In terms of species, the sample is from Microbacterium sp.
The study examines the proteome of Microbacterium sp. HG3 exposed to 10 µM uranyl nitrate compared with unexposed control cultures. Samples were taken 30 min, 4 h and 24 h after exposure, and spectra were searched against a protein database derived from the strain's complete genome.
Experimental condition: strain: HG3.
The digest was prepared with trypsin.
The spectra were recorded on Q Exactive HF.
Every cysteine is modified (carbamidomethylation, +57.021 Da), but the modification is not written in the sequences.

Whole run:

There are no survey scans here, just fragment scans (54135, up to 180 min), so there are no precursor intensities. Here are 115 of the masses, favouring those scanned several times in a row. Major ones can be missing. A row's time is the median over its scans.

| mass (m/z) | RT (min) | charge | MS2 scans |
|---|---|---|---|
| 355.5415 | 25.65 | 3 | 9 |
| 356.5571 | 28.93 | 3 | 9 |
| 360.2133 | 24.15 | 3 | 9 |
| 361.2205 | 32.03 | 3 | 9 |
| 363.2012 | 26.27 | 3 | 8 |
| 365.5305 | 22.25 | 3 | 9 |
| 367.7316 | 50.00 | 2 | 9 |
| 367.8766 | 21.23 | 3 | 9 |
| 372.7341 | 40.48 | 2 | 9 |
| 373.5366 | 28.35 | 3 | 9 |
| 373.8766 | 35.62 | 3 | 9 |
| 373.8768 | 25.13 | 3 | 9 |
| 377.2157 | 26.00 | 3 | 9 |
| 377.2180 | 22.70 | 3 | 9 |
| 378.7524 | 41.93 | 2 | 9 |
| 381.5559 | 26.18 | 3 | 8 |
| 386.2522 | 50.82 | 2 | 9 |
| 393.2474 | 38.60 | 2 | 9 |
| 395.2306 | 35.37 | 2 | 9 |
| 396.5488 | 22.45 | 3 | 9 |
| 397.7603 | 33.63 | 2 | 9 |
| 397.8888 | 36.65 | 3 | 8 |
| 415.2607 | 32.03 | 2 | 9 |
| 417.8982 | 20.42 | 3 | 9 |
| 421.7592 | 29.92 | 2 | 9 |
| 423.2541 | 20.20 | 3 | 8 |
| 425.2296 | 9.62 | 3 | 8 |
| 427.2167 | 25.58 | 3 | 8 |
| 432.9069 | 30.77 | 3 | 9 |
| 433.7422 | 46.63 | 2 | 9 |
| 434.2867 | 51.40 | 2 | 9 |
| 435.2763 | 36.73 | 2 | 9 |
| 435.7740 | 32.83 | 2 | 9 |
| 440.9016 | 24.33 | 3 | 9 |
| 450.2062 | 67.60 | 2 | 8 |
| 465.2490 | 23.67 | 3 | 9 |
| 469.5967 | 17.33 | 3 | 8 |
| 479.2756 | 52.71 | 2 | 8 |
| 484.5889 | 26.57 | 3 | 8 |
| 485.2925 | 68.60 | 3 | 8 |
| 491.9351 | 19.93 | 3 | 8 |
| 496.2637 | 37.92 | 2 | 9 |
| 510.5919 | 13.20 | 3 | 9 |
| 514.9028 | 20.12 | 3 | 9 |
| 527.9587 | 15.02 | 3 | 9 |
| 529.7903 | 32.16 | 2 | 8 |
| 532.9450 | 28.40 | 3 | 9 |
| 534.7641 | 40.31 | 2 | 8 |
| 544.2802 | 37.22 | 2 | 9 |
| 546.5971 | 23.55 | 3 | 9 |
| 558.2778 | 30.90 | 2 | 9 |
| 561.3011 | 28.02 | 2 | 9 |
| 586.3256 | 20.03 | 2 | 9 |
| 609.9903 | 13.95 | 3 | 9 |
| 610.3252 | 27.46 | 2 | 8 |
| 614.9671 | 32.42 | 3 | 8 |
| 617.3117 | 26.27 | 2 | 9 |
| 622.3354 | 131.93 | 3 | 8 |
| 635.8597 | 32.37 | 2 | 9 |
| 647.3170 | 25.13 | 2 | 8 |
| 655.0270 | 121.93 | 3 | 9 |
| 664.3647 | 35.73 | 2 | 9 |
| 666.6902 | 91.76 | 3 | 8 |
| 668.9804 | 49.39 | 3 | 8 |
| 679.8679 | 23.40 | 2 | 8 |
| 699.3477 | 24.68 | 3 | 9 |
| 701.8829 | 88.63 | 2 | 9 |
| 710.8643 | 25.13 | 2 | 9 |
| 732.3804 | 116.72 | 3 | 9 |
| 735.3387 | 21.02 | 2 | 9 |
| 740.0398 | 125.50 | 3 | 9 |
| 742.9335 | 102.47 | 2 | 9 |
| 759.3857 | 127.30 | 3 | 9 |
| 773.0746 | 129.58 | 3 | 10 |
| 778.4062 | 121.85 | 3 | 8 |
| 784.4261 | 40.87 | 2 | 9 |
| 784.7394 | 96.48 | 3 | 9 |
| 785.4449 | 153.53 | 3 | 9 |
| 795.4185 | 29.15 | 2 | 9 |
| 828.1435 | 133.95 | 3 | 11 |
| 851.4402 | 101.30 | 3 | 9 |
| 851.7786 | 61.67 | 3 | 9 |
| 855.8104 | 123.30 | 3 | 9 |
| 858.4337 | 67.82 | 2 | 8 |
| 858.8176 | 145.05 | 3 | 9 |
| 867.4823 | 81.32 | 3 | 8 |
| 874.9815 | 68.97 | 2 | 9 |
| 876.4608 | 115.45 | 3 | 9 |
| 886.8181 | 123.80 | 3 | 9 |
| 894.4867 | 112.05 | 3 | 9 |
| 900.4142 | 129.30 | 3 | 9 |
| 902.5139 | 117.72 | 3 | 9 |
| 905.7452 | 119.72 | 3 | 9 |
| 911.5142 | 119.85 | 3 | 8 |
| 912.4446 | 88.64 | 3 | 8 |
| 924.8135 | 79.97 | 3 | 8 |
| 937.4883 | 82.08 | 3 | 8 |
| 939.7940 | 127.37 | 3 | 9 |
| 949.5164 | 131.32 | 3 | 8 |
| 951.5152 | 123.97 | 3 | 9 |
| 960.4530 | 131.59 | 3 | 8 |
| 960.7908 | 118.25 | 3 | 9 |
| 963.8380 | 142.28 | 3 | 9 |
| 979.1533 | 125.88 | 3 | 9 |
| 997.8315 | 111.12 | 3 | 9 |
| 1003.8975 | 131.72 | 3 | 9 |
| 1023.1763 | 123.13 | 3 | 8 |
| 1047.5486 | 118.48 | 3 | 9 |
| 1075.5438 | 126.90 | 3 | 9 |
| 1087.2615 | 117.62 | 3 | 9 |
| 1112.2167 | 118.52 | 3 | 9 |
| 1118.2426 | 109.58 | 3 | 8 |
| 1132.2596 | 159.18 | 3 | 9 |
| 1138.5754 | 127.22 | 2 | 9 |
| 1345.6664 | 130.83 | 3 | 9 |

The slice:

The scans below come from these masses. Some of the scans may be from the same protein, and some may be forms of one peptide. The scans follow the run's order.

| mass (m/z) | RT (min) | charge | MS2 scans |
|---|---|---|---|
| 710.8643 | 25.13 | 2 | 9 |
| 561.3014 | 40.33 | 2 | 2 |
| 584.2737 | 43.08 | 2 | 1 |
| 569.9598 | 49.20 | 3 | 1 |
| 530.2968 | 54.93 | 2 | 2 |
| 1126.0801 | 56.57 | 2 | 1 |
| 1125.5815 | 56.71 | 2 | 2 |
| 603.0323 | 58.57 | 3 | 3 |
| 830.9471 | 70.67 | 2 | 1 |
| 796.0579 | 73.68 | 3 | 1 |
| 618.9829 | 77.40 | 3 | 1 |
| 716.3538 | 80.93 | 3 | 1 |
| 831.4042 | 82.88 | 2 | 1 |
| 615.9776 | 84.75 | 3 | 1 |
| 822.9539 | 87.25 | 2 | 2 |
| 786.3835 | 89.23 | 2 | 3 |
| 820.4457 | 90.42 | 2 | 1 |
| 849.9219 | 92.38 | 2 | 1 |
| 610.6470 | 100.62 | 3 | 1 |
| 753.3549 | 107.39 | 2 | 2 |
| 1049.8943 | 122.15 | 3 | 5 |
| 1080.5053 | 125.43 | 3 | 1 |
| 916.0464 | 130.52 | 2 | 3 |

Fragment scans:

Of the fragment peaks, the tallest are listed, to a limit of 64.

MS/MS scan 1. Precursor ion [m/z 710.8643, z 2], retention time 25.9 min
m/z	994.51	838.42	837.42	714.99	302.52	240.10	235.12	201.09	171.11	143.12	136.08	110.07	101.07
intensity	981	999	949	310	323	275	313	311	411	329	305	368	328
Best match: LGAFLDGYSPPQR (60%)
Annotation: 171.11: b2 +LG, 837.42: b8, 143.12: a2, 101.07: Imm-Q, 136.08: Imm-Y, 838.42: b8 isotope

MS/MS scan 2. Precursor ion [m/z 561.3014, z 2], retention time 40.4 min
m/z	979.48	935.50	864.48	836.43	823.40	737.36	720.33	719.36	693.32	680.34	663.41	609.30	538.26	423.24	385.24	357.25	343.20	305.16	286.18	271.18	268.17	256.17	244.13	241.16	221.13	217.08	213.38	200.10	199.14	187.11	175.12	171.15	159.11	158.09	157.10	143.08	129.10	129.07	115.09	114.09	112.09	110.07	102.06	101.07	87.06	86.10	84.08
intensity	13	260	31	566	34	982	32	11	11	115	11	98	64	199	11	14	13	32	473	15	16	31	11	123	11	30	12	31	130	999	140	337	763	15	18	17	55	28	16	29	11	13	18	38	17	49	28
Best match: SVVVGAADTFR (99%)
Annotation: 175.12: y1 +R, 423.24: y3 +TF, 538.26: y4 +D, 609.30: y5 +A, 680.34: y6 +A, 737.36: y7 +G, 836.43: y8 +V, 935.50: y9 +V, 187.11: b2 +SV, 286.18: b3 +V, 385.24: b4 +V, 158.09: y1-NH3, 305.16: y2-NH3, 720.33: y7-NH3, 268.17: b3-H2O, 159.11: a2, 357.25: a4, 101.07: internal GA-CO, 115.09: internal AA-CO, 129.07: internal GA, 129.10: internal VG-CO, 143.08: internal AA, 157.10: internal VG, 171.15: internal VV-CO, 199.14: internal VV, 200.10: internal GAA, 217.08: internal DT, 256.17: internal VVG, 112.09: Imm-R-NH3

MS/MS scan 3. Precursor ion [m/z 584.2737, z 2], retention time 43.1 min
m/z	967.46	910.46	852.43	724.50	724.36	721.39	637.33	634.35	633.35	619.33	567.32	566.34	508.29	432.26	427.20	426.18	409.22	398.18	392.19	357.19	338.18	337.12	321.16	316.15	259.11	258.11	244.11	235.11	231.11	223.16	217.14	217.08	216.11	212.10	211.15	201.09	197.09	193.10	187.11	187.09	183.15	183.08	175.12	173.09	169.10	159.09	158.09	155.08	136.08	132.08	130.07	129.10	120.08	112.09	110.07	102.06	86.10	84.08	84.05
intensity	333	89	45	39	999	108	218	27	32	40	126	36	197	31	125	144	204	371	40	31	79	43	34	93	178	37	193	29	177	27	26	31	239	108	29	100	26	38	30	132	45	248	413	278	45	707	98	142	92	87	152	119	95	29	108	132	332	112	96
Best match: EAGWSEVAYR (99%)
Annotation: 175.12: y1 +R, 338.18: y2 +Y, 409.22: y3 +A, 508.29: y4 +V, 637.33: y5 +E, 724.36: y6 +S, 967.46: y8 +GW, 201.09: b2 +EA, 258.11: b3 +G, 158.09: y1-NH3, 321.16: y2-NH3, 392.19: y3-NH3, 183.08: b2-H2O, 426.18: b4-H2O, 102.06: a1, 173.09: a2, 216.11: internal GW-CO, 217.08: internal SE, 244.11: internal GW, 84.05: Imm-E-H2O, 112.09: Imm-R-NH3, 136.08: Imm-Y, 159.09: Imm-W

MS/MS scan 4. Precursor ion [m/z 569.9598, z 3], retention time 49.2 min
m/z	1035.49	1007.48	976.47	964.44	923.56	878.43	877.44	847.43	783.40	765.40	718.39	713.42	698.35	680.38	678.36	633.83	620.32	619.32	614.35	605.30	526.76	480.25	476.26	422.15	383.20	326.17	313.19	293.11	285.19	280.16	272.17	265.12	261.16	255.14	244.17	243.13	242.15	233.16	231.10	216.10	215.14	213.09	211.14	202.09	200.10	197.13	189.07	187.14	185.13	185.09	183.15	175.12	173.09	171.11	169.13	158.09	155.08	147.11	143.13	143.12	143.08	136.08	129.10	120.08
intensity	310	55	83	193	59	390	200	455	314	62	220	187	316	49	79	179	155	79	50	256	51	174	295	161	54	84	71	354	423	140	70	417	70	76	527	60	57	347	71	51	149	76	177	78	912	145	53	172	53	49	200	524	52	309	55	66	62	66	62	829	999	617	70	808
Best match: AAGLETLATDREFSAR (99%)
Annotation: 175.12: y1 +R, 480.25: y4 +FSA, 765.40: y6 +RE, 383.20: y6^2+, 526.76: y9^2+ +ATD, 633.83: y11^2+ +TL, 698.35: y12^2+ +E, 783.40: y14^2+ +GL, 143.08: b2 +AA, 200.10: b3 +G, 313.19: b4 +L, 158.09: y1-NH3, 964.44: y8-NH3, 1035.49: y9-NH3, 285.19: a4, 242.15: internal AGL, 120.08: Imm-F

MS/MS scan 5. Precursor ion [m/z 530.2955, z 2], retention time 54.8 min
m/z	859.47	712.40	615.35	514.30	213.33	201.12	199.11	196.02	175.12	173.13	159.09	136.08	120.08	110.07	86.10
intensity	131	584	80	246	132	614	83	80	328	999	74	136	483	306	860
Best match: TVFPTPELR (99%)
Annotation: 175.12: y1 +R, 514.30: y4 +PEL, 615.35: y5 +T, 712.40: y6 +P, 859.47: y7 +F, 201.12: b2 +TV, 173.13: a2, 199.11: internal PT, 86.10: Imm-L/I, 120.08: Imm-F

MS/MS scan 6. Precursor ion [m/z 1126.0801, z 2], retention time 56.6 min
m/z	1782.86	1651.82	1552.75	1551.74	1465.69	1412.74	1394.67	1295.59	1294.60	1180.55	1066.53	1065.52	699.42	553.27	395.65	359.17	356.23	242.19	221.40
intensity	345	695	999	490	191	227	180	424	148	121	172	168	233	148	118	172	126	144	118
Best match: LKNLMVSAVN(+0.98)DGQVVEGGYTR (80%); alternatively LKNLMVSAVNDGQVVEGGYTR selected as M+1 (10%); alternatively LKNLMVSAVNDGQ(+0.98)VVEGGYTR (5%)
Annotation, assuming the first: 553.27: y5, 1065.52: y10, 1180.55: y11 +D, 1295.59: y12 +N(+0.98), 1394.67: y13 +V, 1465.69: y14 +A, 1552.75: y15 +S, 1651.82: y16 +V, 1782.86: y17 +M, 242.19: b2 +LK, 356.23: b3 +N, 699.42: b6 +LMV, 1066.53: y10 isotope

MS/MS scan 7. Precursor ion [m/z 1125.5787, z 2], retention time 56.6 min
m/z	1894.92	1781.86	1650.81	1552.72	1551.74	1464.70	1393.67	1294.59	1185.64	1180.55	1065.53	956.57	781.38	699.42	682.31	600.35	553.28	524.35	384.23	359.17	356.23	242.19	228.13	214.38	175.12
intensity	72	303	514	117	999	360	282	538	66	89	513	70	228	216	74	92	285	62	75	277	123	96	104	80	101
Best match: LKNLMVSAVNDGQVVEGGYTR (99%)
Annotation: 175.12: y1 +R, 553.28: y5, 682.31: y6 +E, 781.38: y7 +V, 1065.53: y10 +GQV, 1180.55: y11 +D, 1294.59: y12 +N, 1393.67: y13 +V, 1464.70: y14 +A, 1551.74: y15 +S, 1650.81: y16 +V, 1781.86: y17 +M, 1894.92: y18 +L, 242.19: b2 +LK, 356.23: b3 +N, 600.35: b5 +LM, 699.42: b6 +V, 956.57: b9 +SAV, 1185.64: b11 +ND, 228.13: internal NL, 359.17: internal NLM, 384.23: internal GQVV

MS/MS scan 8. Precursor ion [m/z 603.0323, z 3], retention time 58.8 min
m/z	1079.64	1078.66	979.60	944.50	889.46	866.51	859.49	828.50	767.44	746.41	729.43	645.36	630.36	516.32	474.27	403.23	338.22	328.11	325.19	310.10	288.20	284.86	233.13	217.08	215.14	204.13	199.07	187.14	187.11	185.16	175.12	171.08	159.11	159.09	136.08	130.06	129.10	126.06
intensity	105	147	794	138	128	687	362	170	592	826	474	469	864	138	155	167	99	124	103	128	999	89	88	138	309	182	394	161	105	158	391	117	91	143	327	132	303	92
Best match: LTERPAVVLVVGVNGVGK (90%)
Annotation: 204.13: y2 +GK, 474.27: y5 +NGV, 630.36: y7 +GV, 729.43: y8 +V, 828.50: y9 +V, 215.14: b2 +LT, 767.44: b7, 866.51: b8 +V, 979.60: b9 +L, 1078.66: b10 +V, 129.10: y1-H2O, 187.11: y2-NH3, 187.14: a2

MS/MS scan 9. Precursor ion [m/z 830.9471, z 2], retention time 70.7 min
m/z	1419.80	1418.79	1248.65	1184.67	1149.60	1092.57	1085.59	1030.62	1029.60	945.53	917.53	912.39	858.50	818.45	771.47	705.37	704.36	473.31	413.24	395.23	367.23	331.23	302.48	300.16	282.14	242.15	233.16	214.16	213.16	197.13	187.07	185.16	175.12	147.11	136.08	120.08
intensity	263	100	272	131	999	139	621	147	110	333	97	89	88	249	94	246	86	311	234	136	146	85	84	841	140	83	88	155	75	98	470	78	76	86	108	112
Best match: EGLLVGM(+15.99)SSGAAVAAALK (99%)
Annotation: 147.11: y1 +K, 331.23: y3 +AL, 473.31: y5 +AA, 771.47: y9, 858.50: y10 +S, 945.53: y11 +S, 1092.57: y12 +M(+15.99), 1149.60: y13 +G, 1248.65: y14 +V, 187.07: b2 +EG, 300.16: b3 +L, 413.24: b4 +L, 1085.59: y13-CH4SO, 1184.67: y14-CH4SO, 282.14: b3-H2O, 395.23: b4-H2O, 185.16: internal LV-CO, 213.16: internal LV, 242.15: internal AAV

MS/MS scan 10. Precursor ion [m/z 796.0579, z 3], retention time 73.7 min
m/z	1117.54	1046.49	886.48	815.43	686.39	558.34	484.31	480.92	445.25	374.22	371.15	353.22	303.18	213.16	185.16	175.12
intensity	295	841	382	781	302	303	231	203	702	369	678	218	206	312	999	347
Best match: VLGLTPGTDPCSAACAEQLAAGAR (99%)
Annotation: 175.12: y1 +R, 303.18: y3 +GA, 374.22: y4 +A, 445.25: y5 +A, 558.34: y6 +L, 686.39: y7 +Q, 815.43: y8 +E, 886.48: y9 +A, 1046.49: y10 +C, 1117.54: y11 +A, 213.16: b2 +VL, 484.31: b5 +GLT, 185.16: a2, 371.15: internal PGTD

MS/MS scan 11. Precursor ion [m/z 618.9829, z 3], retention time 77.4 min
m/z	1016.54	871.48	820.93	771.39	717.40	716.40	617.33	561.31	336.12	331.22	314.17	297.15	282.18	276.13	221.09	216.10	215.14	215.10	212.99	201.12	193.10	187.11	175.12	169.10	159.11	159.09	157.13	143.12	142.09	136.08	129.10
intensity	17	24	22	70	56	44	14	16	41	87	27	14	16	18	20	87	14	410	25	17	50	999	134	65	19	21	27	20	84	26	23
Best match: DVVSQFQYVVETERR (90%)
Annotation: 175.12: y1 +R, 331.22: y2 +R, 561.31: y4 +TE, 771.39: y12^2+, 820.93: y13^2+ +V, 215.10: b2 +DV, 314.17: b3 +V, 871.48: y7-NH3, 187.11: a2, 216.10: internal SQ, 276.13: internal QF, 136.08: Imm-Y

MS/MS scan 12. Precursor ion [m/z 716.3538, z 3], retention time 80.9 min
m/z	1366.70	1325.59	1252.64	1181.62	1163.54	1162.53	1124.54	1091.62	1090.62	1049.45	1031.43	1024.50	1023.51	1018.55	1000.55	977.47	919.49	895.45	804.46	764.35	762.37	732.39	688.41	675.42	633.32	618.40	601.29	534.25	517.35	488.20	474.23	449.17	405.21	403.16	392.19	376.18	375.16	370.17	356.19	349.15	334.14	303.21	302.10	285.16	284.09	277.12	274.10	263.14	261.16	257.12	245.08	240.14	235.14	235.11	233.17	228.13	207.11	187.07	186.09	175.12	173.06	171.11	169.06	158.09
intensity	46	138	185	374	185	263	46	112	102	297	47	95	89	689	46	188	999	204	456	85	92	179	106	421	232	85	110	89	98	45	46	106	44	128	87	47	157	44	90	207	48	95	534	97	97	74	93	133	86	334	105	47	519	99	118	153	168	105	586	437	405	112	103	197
Best match: EYRDVVSQFQYVVETER (99%)
Annotation: 175.12: y1 +R, 405.21: y3 +TE, 534.25: y4 +E, 633.32: y5 +V, 732.39: y6 +V, 895.45: y7 +Y, 1023.51: y8 +Q, 762.37: b6, 977.47: b8 +SQ, 1124.54: b9 +F, 158.09: y1-NH3

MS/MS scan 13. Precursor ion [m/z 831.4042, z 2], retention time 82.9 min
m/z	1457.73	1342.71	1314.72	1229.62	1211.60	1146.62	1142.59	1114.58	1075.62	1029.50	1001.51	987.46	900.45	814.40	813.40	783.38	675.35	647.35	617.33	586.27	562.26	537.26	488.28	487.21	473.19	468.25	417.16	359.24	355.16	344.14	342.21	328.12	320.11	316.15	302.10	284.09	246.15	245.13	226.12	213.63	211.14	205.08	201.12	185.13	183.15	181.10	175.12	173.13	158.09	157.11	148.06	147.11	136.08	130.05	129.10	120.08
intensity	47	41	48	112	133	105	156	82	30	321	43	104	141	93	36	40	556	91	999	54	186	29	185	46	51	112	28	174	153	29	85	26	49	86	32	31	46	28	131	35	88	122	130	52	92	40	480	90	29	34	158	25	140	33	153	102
Best match: REFELPQELSLDGE (75%); alternatively REFEIPQELSLDGE (25%)
Annotation, assuming the first: 148.06: y1 +E, 205.08: y2 +G, 320.11: y3 +D, 987.46: y9, 562.26: b4, 675.35: b5 +L, 900.45: b7 +PQ, 1029.50: b8 +E, 1142.59: b9 +L, 1229.62: b10 +S, 1342.71: b11 +L, 1457.73: b12 +D, 130.05: y1-H2O, 302.10: y3-H2O, 1211.60: b10-H2O, 647.35: a5, 1114.58: a9, 316.15: internal SLD, 355.16: internal PQE, 468.25: internal ELPQ, 120.08: Imm-F

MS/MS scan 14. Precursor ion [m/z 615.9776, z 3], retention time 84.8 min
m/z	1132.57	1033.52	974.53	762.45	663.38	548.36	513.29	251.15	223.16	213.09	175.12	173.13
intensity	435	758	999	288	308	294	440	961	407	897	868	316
Best match: HLYVPDM(+15.99)PDVDLFLR (99%)
Annotation: 175.12: y1 +R, 548.36: y4 +LFL, 663.38: y5 +D, 762.45: y6 +V, 974.53: y8 +PD, 251.15: b2 +HL, 513.29: b4 +YV, 223.16: a2, 213.09: internal PD

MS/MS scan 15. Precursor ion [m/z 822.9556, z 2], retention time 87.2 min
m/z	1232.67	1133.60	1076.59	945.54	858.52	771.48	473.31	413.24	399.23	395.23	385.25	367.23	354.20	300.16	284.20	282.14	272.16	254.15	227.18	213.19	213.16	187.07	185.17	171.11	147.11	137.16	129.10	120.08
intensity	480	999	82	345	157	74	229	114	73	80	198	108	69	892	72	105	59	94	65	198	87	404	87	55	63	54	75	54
Relative to scan 9, this peptide measures about 15.98 Da lighter. The peaks in common include that scan's b2, b3, b4, y1, y5, y9 and y11. Shifted by that mass: that scan's y12 to 1076.59, y13 to 1133.60, y14 to 1232.67.
Best match: EGLLVGMSSGAAVAAALK (99%)
Annotation: 147.11: y1 +K, 473.31: y5, 771.48: y9, 945.54: y11 +SS, 1076.59: y12 +M, 1133.60: y13 +G, 1232.67: y14 +V, 187.07: b2 +EG, 300.16: b3 +L, 413.24: b4 +L, 129.10: y1-H2O, 385.25: y4-NH3, 282.14: b3-H2O, 395.23: b4-H2O, 272.16: a3, 171.11: internal GL, 185.17: internal LV-CO, 213.16: internal LV, 227.18: internal LL, 284.20: internal GLL

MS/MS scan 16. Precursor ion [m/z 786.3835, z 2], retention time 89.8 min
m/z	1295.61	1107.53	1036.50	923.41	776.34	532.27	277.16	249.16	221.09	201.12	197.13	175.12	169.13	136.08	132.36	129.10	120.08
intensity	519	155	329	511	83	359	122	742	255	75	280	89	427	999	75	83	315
Best match: YISTALFEDLRED (50%); alternatively YLSTALFEDLRED (50%)
Annotation, assuming the first: 532.27: y4, 776.34: y6 +ED, 923.41: y7 +F, 1036.50: y8 +L, 1107.53: y9 +A, 1295.61: y11 +ST, 277.16: b2 +YI, 249.16: a2, 201.12: internal IS, 120.08: Imm-F, 136.08: Imm-Y

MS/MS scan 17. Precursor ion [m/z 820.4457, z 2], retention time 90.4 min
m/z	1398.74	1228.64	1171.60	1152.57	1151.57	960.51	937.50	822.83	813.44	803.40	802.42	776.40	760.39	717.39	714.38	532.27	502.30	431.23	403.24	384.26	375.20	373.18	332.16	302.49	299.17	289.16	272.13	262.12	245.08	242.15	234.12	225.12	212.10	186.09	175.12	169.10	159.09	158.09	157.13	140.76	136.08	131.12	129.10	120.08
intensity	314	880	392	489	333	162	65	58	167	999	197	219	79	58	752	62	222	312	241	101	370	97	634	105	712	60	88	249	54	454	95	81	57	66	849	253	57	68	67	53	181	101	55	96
Best match: IQGIGPNFVPDVLDR (99%)
Annotation: 175.12: y1 +R, 403.24: y3 +LD, 502.30: y4 +V, 714.38: y6 +PD, 813.44: y7 +V, 960.51: y8 +F, 1171.60: y10 +PN, 1228.64: y11 +G, 1398.74: y13 +GI, 242.15: b2 +IQ, 299.17: b3 +G, 158.09: y1-NH3, 272.13: y2-H2O, 225.12: b2-NH3, 186.09: internal QG, 212.10: internal PN, 234.12: internal NF-CO, 262.12: internal NF, 120.08: Imm-F

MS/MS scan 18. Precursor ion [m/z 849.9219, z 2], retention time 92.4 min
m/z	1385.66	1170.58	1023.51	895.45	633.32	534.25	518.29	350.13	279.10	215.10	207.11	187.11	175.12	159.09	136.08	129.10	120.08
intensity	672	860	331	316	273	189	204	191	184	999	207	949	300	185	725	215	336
Relative to scan 12, the neutral mass is about 448.21 Da lighter. The peaks in common include scan 12's y1, y4, y5, y7 and y8.
Best match: DVVSQFQYVVETER (99%)
Annotation: 175.12: y1 +R, 534.25: y4 +ETE, 633.32: y5 +V, 895.45: y7 +YV, 1023.51: y8 +Q, 1170.58: y9 +F, 1385.66: y11 +SQ, 215.10: b2 +DV, 187.11: a2, 120.08: Imm-F, 136.08: Imm-Y

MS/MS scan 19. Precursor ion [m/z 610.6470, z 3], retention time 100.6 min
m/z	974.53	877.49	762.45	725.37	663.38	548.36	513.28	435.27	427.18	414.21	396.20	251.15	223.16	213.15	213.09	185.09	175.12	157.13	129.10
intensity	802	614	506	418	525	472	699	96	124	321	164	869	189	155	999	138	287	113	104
Against scan 14, this peptide measures about 15.99 Da lighter. Recurring here: that scan's b2, b4, y1, y4, y5, y6 and y8.
Best match: HLYVPDMPDVDLFLR (99%)
Annotation: 175.12: y1 +R, 435.27: y3 +FL, 548.36: y4 +L, 663.38: y5 +D, 762.45: y6 +V, 877.49: y7 +D, 974.53: y8 +P, 251.15: b2 +HL, 414.21: b3 +Y, 513.28: b4 +V, 725.37: b6 +PD, 396.20: b3-H2O, 223.16: a2, 185.09: internal PD-CO, 213.09: internal PD, 427.18: internal PDVD

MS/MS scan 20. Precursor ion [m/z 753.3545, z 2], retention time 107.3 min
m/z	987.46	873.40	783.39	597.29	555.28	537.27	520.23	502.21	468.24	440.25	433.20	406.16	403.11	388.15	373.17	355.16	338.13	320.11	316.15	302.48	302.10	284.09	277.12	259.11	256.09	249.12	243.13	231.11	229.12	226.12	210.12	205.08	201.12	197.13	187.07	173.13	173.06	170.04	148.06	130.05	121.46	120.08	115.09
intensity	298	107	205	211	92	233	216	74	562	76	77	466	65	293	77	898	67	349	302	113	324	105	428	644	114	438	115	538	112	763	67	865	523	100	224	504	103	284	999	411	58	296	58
Best match: EFELPQELSLDGE (75%); alternatively EFEIPQELSLDGE (25%)
Annotation, assuming the first: 148.06: y1 +E, 205.08: y2 +G, 320.11: y3 +D, 433.20: y4 +L, 520.23: y5 +S, 987.46: y9, 277.12: b2 +EF, 406.16: b3 +E, 873.40: b7, 130.05: y1-H2O, 187.07: y2-H2O, 302.10: y3-H2O, 502.21: y5-H2O, 259.11: b2-H2O, 388.15: b3-H2O, 249.12: a2, 173.06: internal DG, 173.13: internal LS-CO, 201.12: internal LS, 226.12: internal PQ, 229.12: internal LD, 243.13: internal EL, 316.15: internal SLD, 355.16: internal PQE, 373.17: internal SLDG, 468.24: internal ELPQ, 555.28: internal PQELS, 120.08: Imm-F

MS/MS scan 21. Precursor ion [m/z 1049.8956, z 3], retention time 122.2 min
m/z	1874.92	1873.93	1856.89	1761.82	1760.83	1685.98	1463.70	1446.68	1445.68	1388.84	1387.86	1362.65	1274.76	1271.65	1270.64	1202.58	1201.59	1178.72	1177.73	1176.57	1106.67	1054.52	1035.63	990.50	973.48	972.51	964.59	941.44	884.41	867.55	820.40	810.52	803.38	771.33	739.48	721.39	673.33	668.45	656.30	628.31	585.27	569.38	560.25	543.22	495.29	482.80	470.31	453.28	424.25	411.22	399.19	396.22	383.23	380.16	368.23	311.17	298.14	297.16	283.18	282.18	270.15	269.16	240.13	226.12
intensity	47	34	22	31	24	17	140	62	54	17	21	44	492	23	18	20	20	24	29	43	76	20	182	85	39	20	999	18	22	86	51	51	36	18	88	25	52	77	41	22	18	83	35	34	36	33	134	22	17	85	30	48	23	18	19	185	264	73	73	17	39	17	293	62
Best match: AGGPNYLFGLGEWTPAELPAAAPGAAVVPVVR (99%)
Annotation: 470.31: y4, 569.38: y5 +V, 668.45: y6 +V, 739.48: y7 +A, 810.52: y8 +A, 867.55: y9 +G, 964.59: y10 +P, 482.80: y10^2+, 1035.63: y11 +A, 1106.67: y12 +A, 1274.76: y14 +PA, 1387.86: y15 +L, 560.25: b6, 673.33: b7 +L, 820.40: b8 +F, 990.50: b10 +GL, 1176.57: b12 +GE, 1362.65: b13 +W, 1463.70: b14 +T, 1760.83: b17 +PAE, 1873.93: b18 +L, 453.28: y4-NH3, 380.16: b5-NH3, 543.22: b6-NH3, 656.30: b7-NH3, 803.38: b8-NH3, 972.51: b10-H2O, 973.48: b10-NH3, 1445.68: b14-H2O, 1446.68: b14-NH3, 1856.89: b18-NH3, 226.12: internal APG, 240.13: internal PAA, 270.15: internal TPA, 282.18: internal LPA, 297.16: internal AAPG, 298.14: internal PAE, 311.17: internal PAAA, 396.22: internal PGAAV, 399.19: internal TPAE, 411.22: internal PAEL, 495.29: internal PGAAVV, 1874.92: b18 isotope

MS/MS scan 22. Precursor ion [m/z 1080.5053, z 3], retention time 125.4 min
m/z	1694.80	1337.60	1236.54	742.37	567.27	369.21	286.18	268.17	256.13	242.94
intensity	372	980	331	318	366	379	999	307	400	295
Best match: TLATESPASAIETAMEWITANHGDM(+15.99)SGYLR (60%)
Annotation: 742.37: y6, 1236.54: y11, 1337.60: y12 +T, 286.18: b3 +TLA, 268.17: b3-H2O, 369.21: b4-H2O, 256.13: internal SPA

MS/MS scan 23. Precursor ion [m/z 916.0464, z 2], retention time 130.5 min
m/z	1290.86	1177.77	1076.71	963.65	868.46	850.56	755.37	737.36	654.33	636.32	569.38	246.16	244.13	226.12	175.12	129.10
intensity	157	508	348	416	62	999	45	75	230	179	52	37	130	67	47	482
Best match: (-17.03)-QWDKLTILPIAPLLAR (99%)
Annotation: 175.12: y1 +R, 246.16: y2 +A, 569.38: y5 +PLL, 850.56: y8 +PIA, 963.65: y9 +L, 1076.71: y10 +I, 1177.77: y11 +T, 1290.86: y12 +L, 654.33: b5, 755.37: b6 +T, 868.46: b7 +I, 636.32: b5-H2O, 737.36: b6-H2O, 244.13: internal DK

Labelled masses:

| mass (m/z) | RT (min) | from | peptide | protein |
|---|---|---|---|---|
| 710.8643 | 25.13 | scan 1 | LGAFLDGYSPPQR (uncertain) | - |
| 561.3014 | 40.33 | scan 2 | SVVVGAADTFR | ftsY |
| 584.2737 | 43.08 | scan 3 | EAGWSEVAYR | - |
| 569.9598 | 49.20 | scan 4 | AAGLETLATDREFSAR | - |
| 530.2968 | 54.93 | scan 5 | TVFPTPELR | - |
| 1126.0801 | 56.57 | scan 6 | LKNLMVSAVN(+0.98)DGQVVEGGYTR (modification uncertain) | - |
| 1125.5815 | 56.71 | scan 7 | LKNLMVSAVNDGQVVEGGYTR | - |
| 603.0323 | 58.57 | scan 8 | LTERPAVVLVVGVNGVGK | ftsY |
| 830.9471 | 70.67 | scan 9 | EGLLVGM(+15.99)SSGAAVAAALK | cysK |
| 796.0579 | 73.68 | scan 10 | VLGLTPGTDPCSAACAEQLAAGAR | - |
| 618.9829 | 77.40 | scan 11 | DVVSQFQYVVETERR | DUF2469 domain-containing protein (A0ACD4B1N6) |
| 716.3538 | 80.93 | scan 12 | EYRDVVSQFQYVVETER | DUF2469 domain-containing protein (A0ACD4B1N6) |
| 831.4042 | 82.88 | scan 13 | REFELPQELSLDGE (I or L uncertain) | DUF2469 domain-containing protein (A0ACD4B1N6) |
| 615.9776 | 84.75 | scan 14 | HLYVPDM(+15.99)PDVDLFLR | - |
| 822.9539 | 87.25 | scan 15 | EGLLVGMSSGAAVAAALK | cysK |
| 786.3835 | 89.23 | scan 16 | YISTALFEDLRED (I or L uncertain) | cysK |
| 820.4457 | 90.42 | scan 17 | IQGIGPNFVPDVLDR | cysK |
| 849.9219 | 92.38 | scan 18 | DVVSQFQYVVETER | DUF2469 domain-containing protein (A0ACD4B1N6) |
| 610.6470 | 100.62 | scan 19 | HLYVPDMPDVDLFLR | - |
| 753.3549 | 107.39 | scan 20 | EFELPQELSLDGE (I or L uncertain) | DUF2469 domain-containing protein (A0ACD4B1N6) |
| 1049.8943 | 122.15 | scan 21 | AGGPNYLFGLGEWTPAELPAAAPGAAVVPVVR | - |
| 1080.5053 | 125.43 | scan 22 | TLATESPASAIETAMEWITANHGDM(+15.99)SGYLR (uncertain) | - |
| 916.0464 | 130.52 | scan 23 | (-17.03)-QWDKLTILPIAPLLAR | - |

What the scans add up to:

- Scans 2 and 8: 2 peptides of Signal recognition particle receptor FtsY (ftsY, A0A4Y4B6J2, Microbacterium maritypicum). These scans cover residues 86-103 and 120-130 of its 290 residues.
- Scans 9, 15, 16 and 17: 3 peptides of Cysteine synthase (cysK, A0AAJ5SL78, Microbacterium maritypicum). These scans cover residues 221-235, 260-277 and 300-312 of its 312 residues.
- Scans 11, 12, 13, 18 and 20: 5 peptides of DUF2469 domain-containing protein (NMQ05_09630, A0ACD4B1N6, Microbacterium maritypicum). These scans cover residues 20-37 and 95-108 of its 108 residues.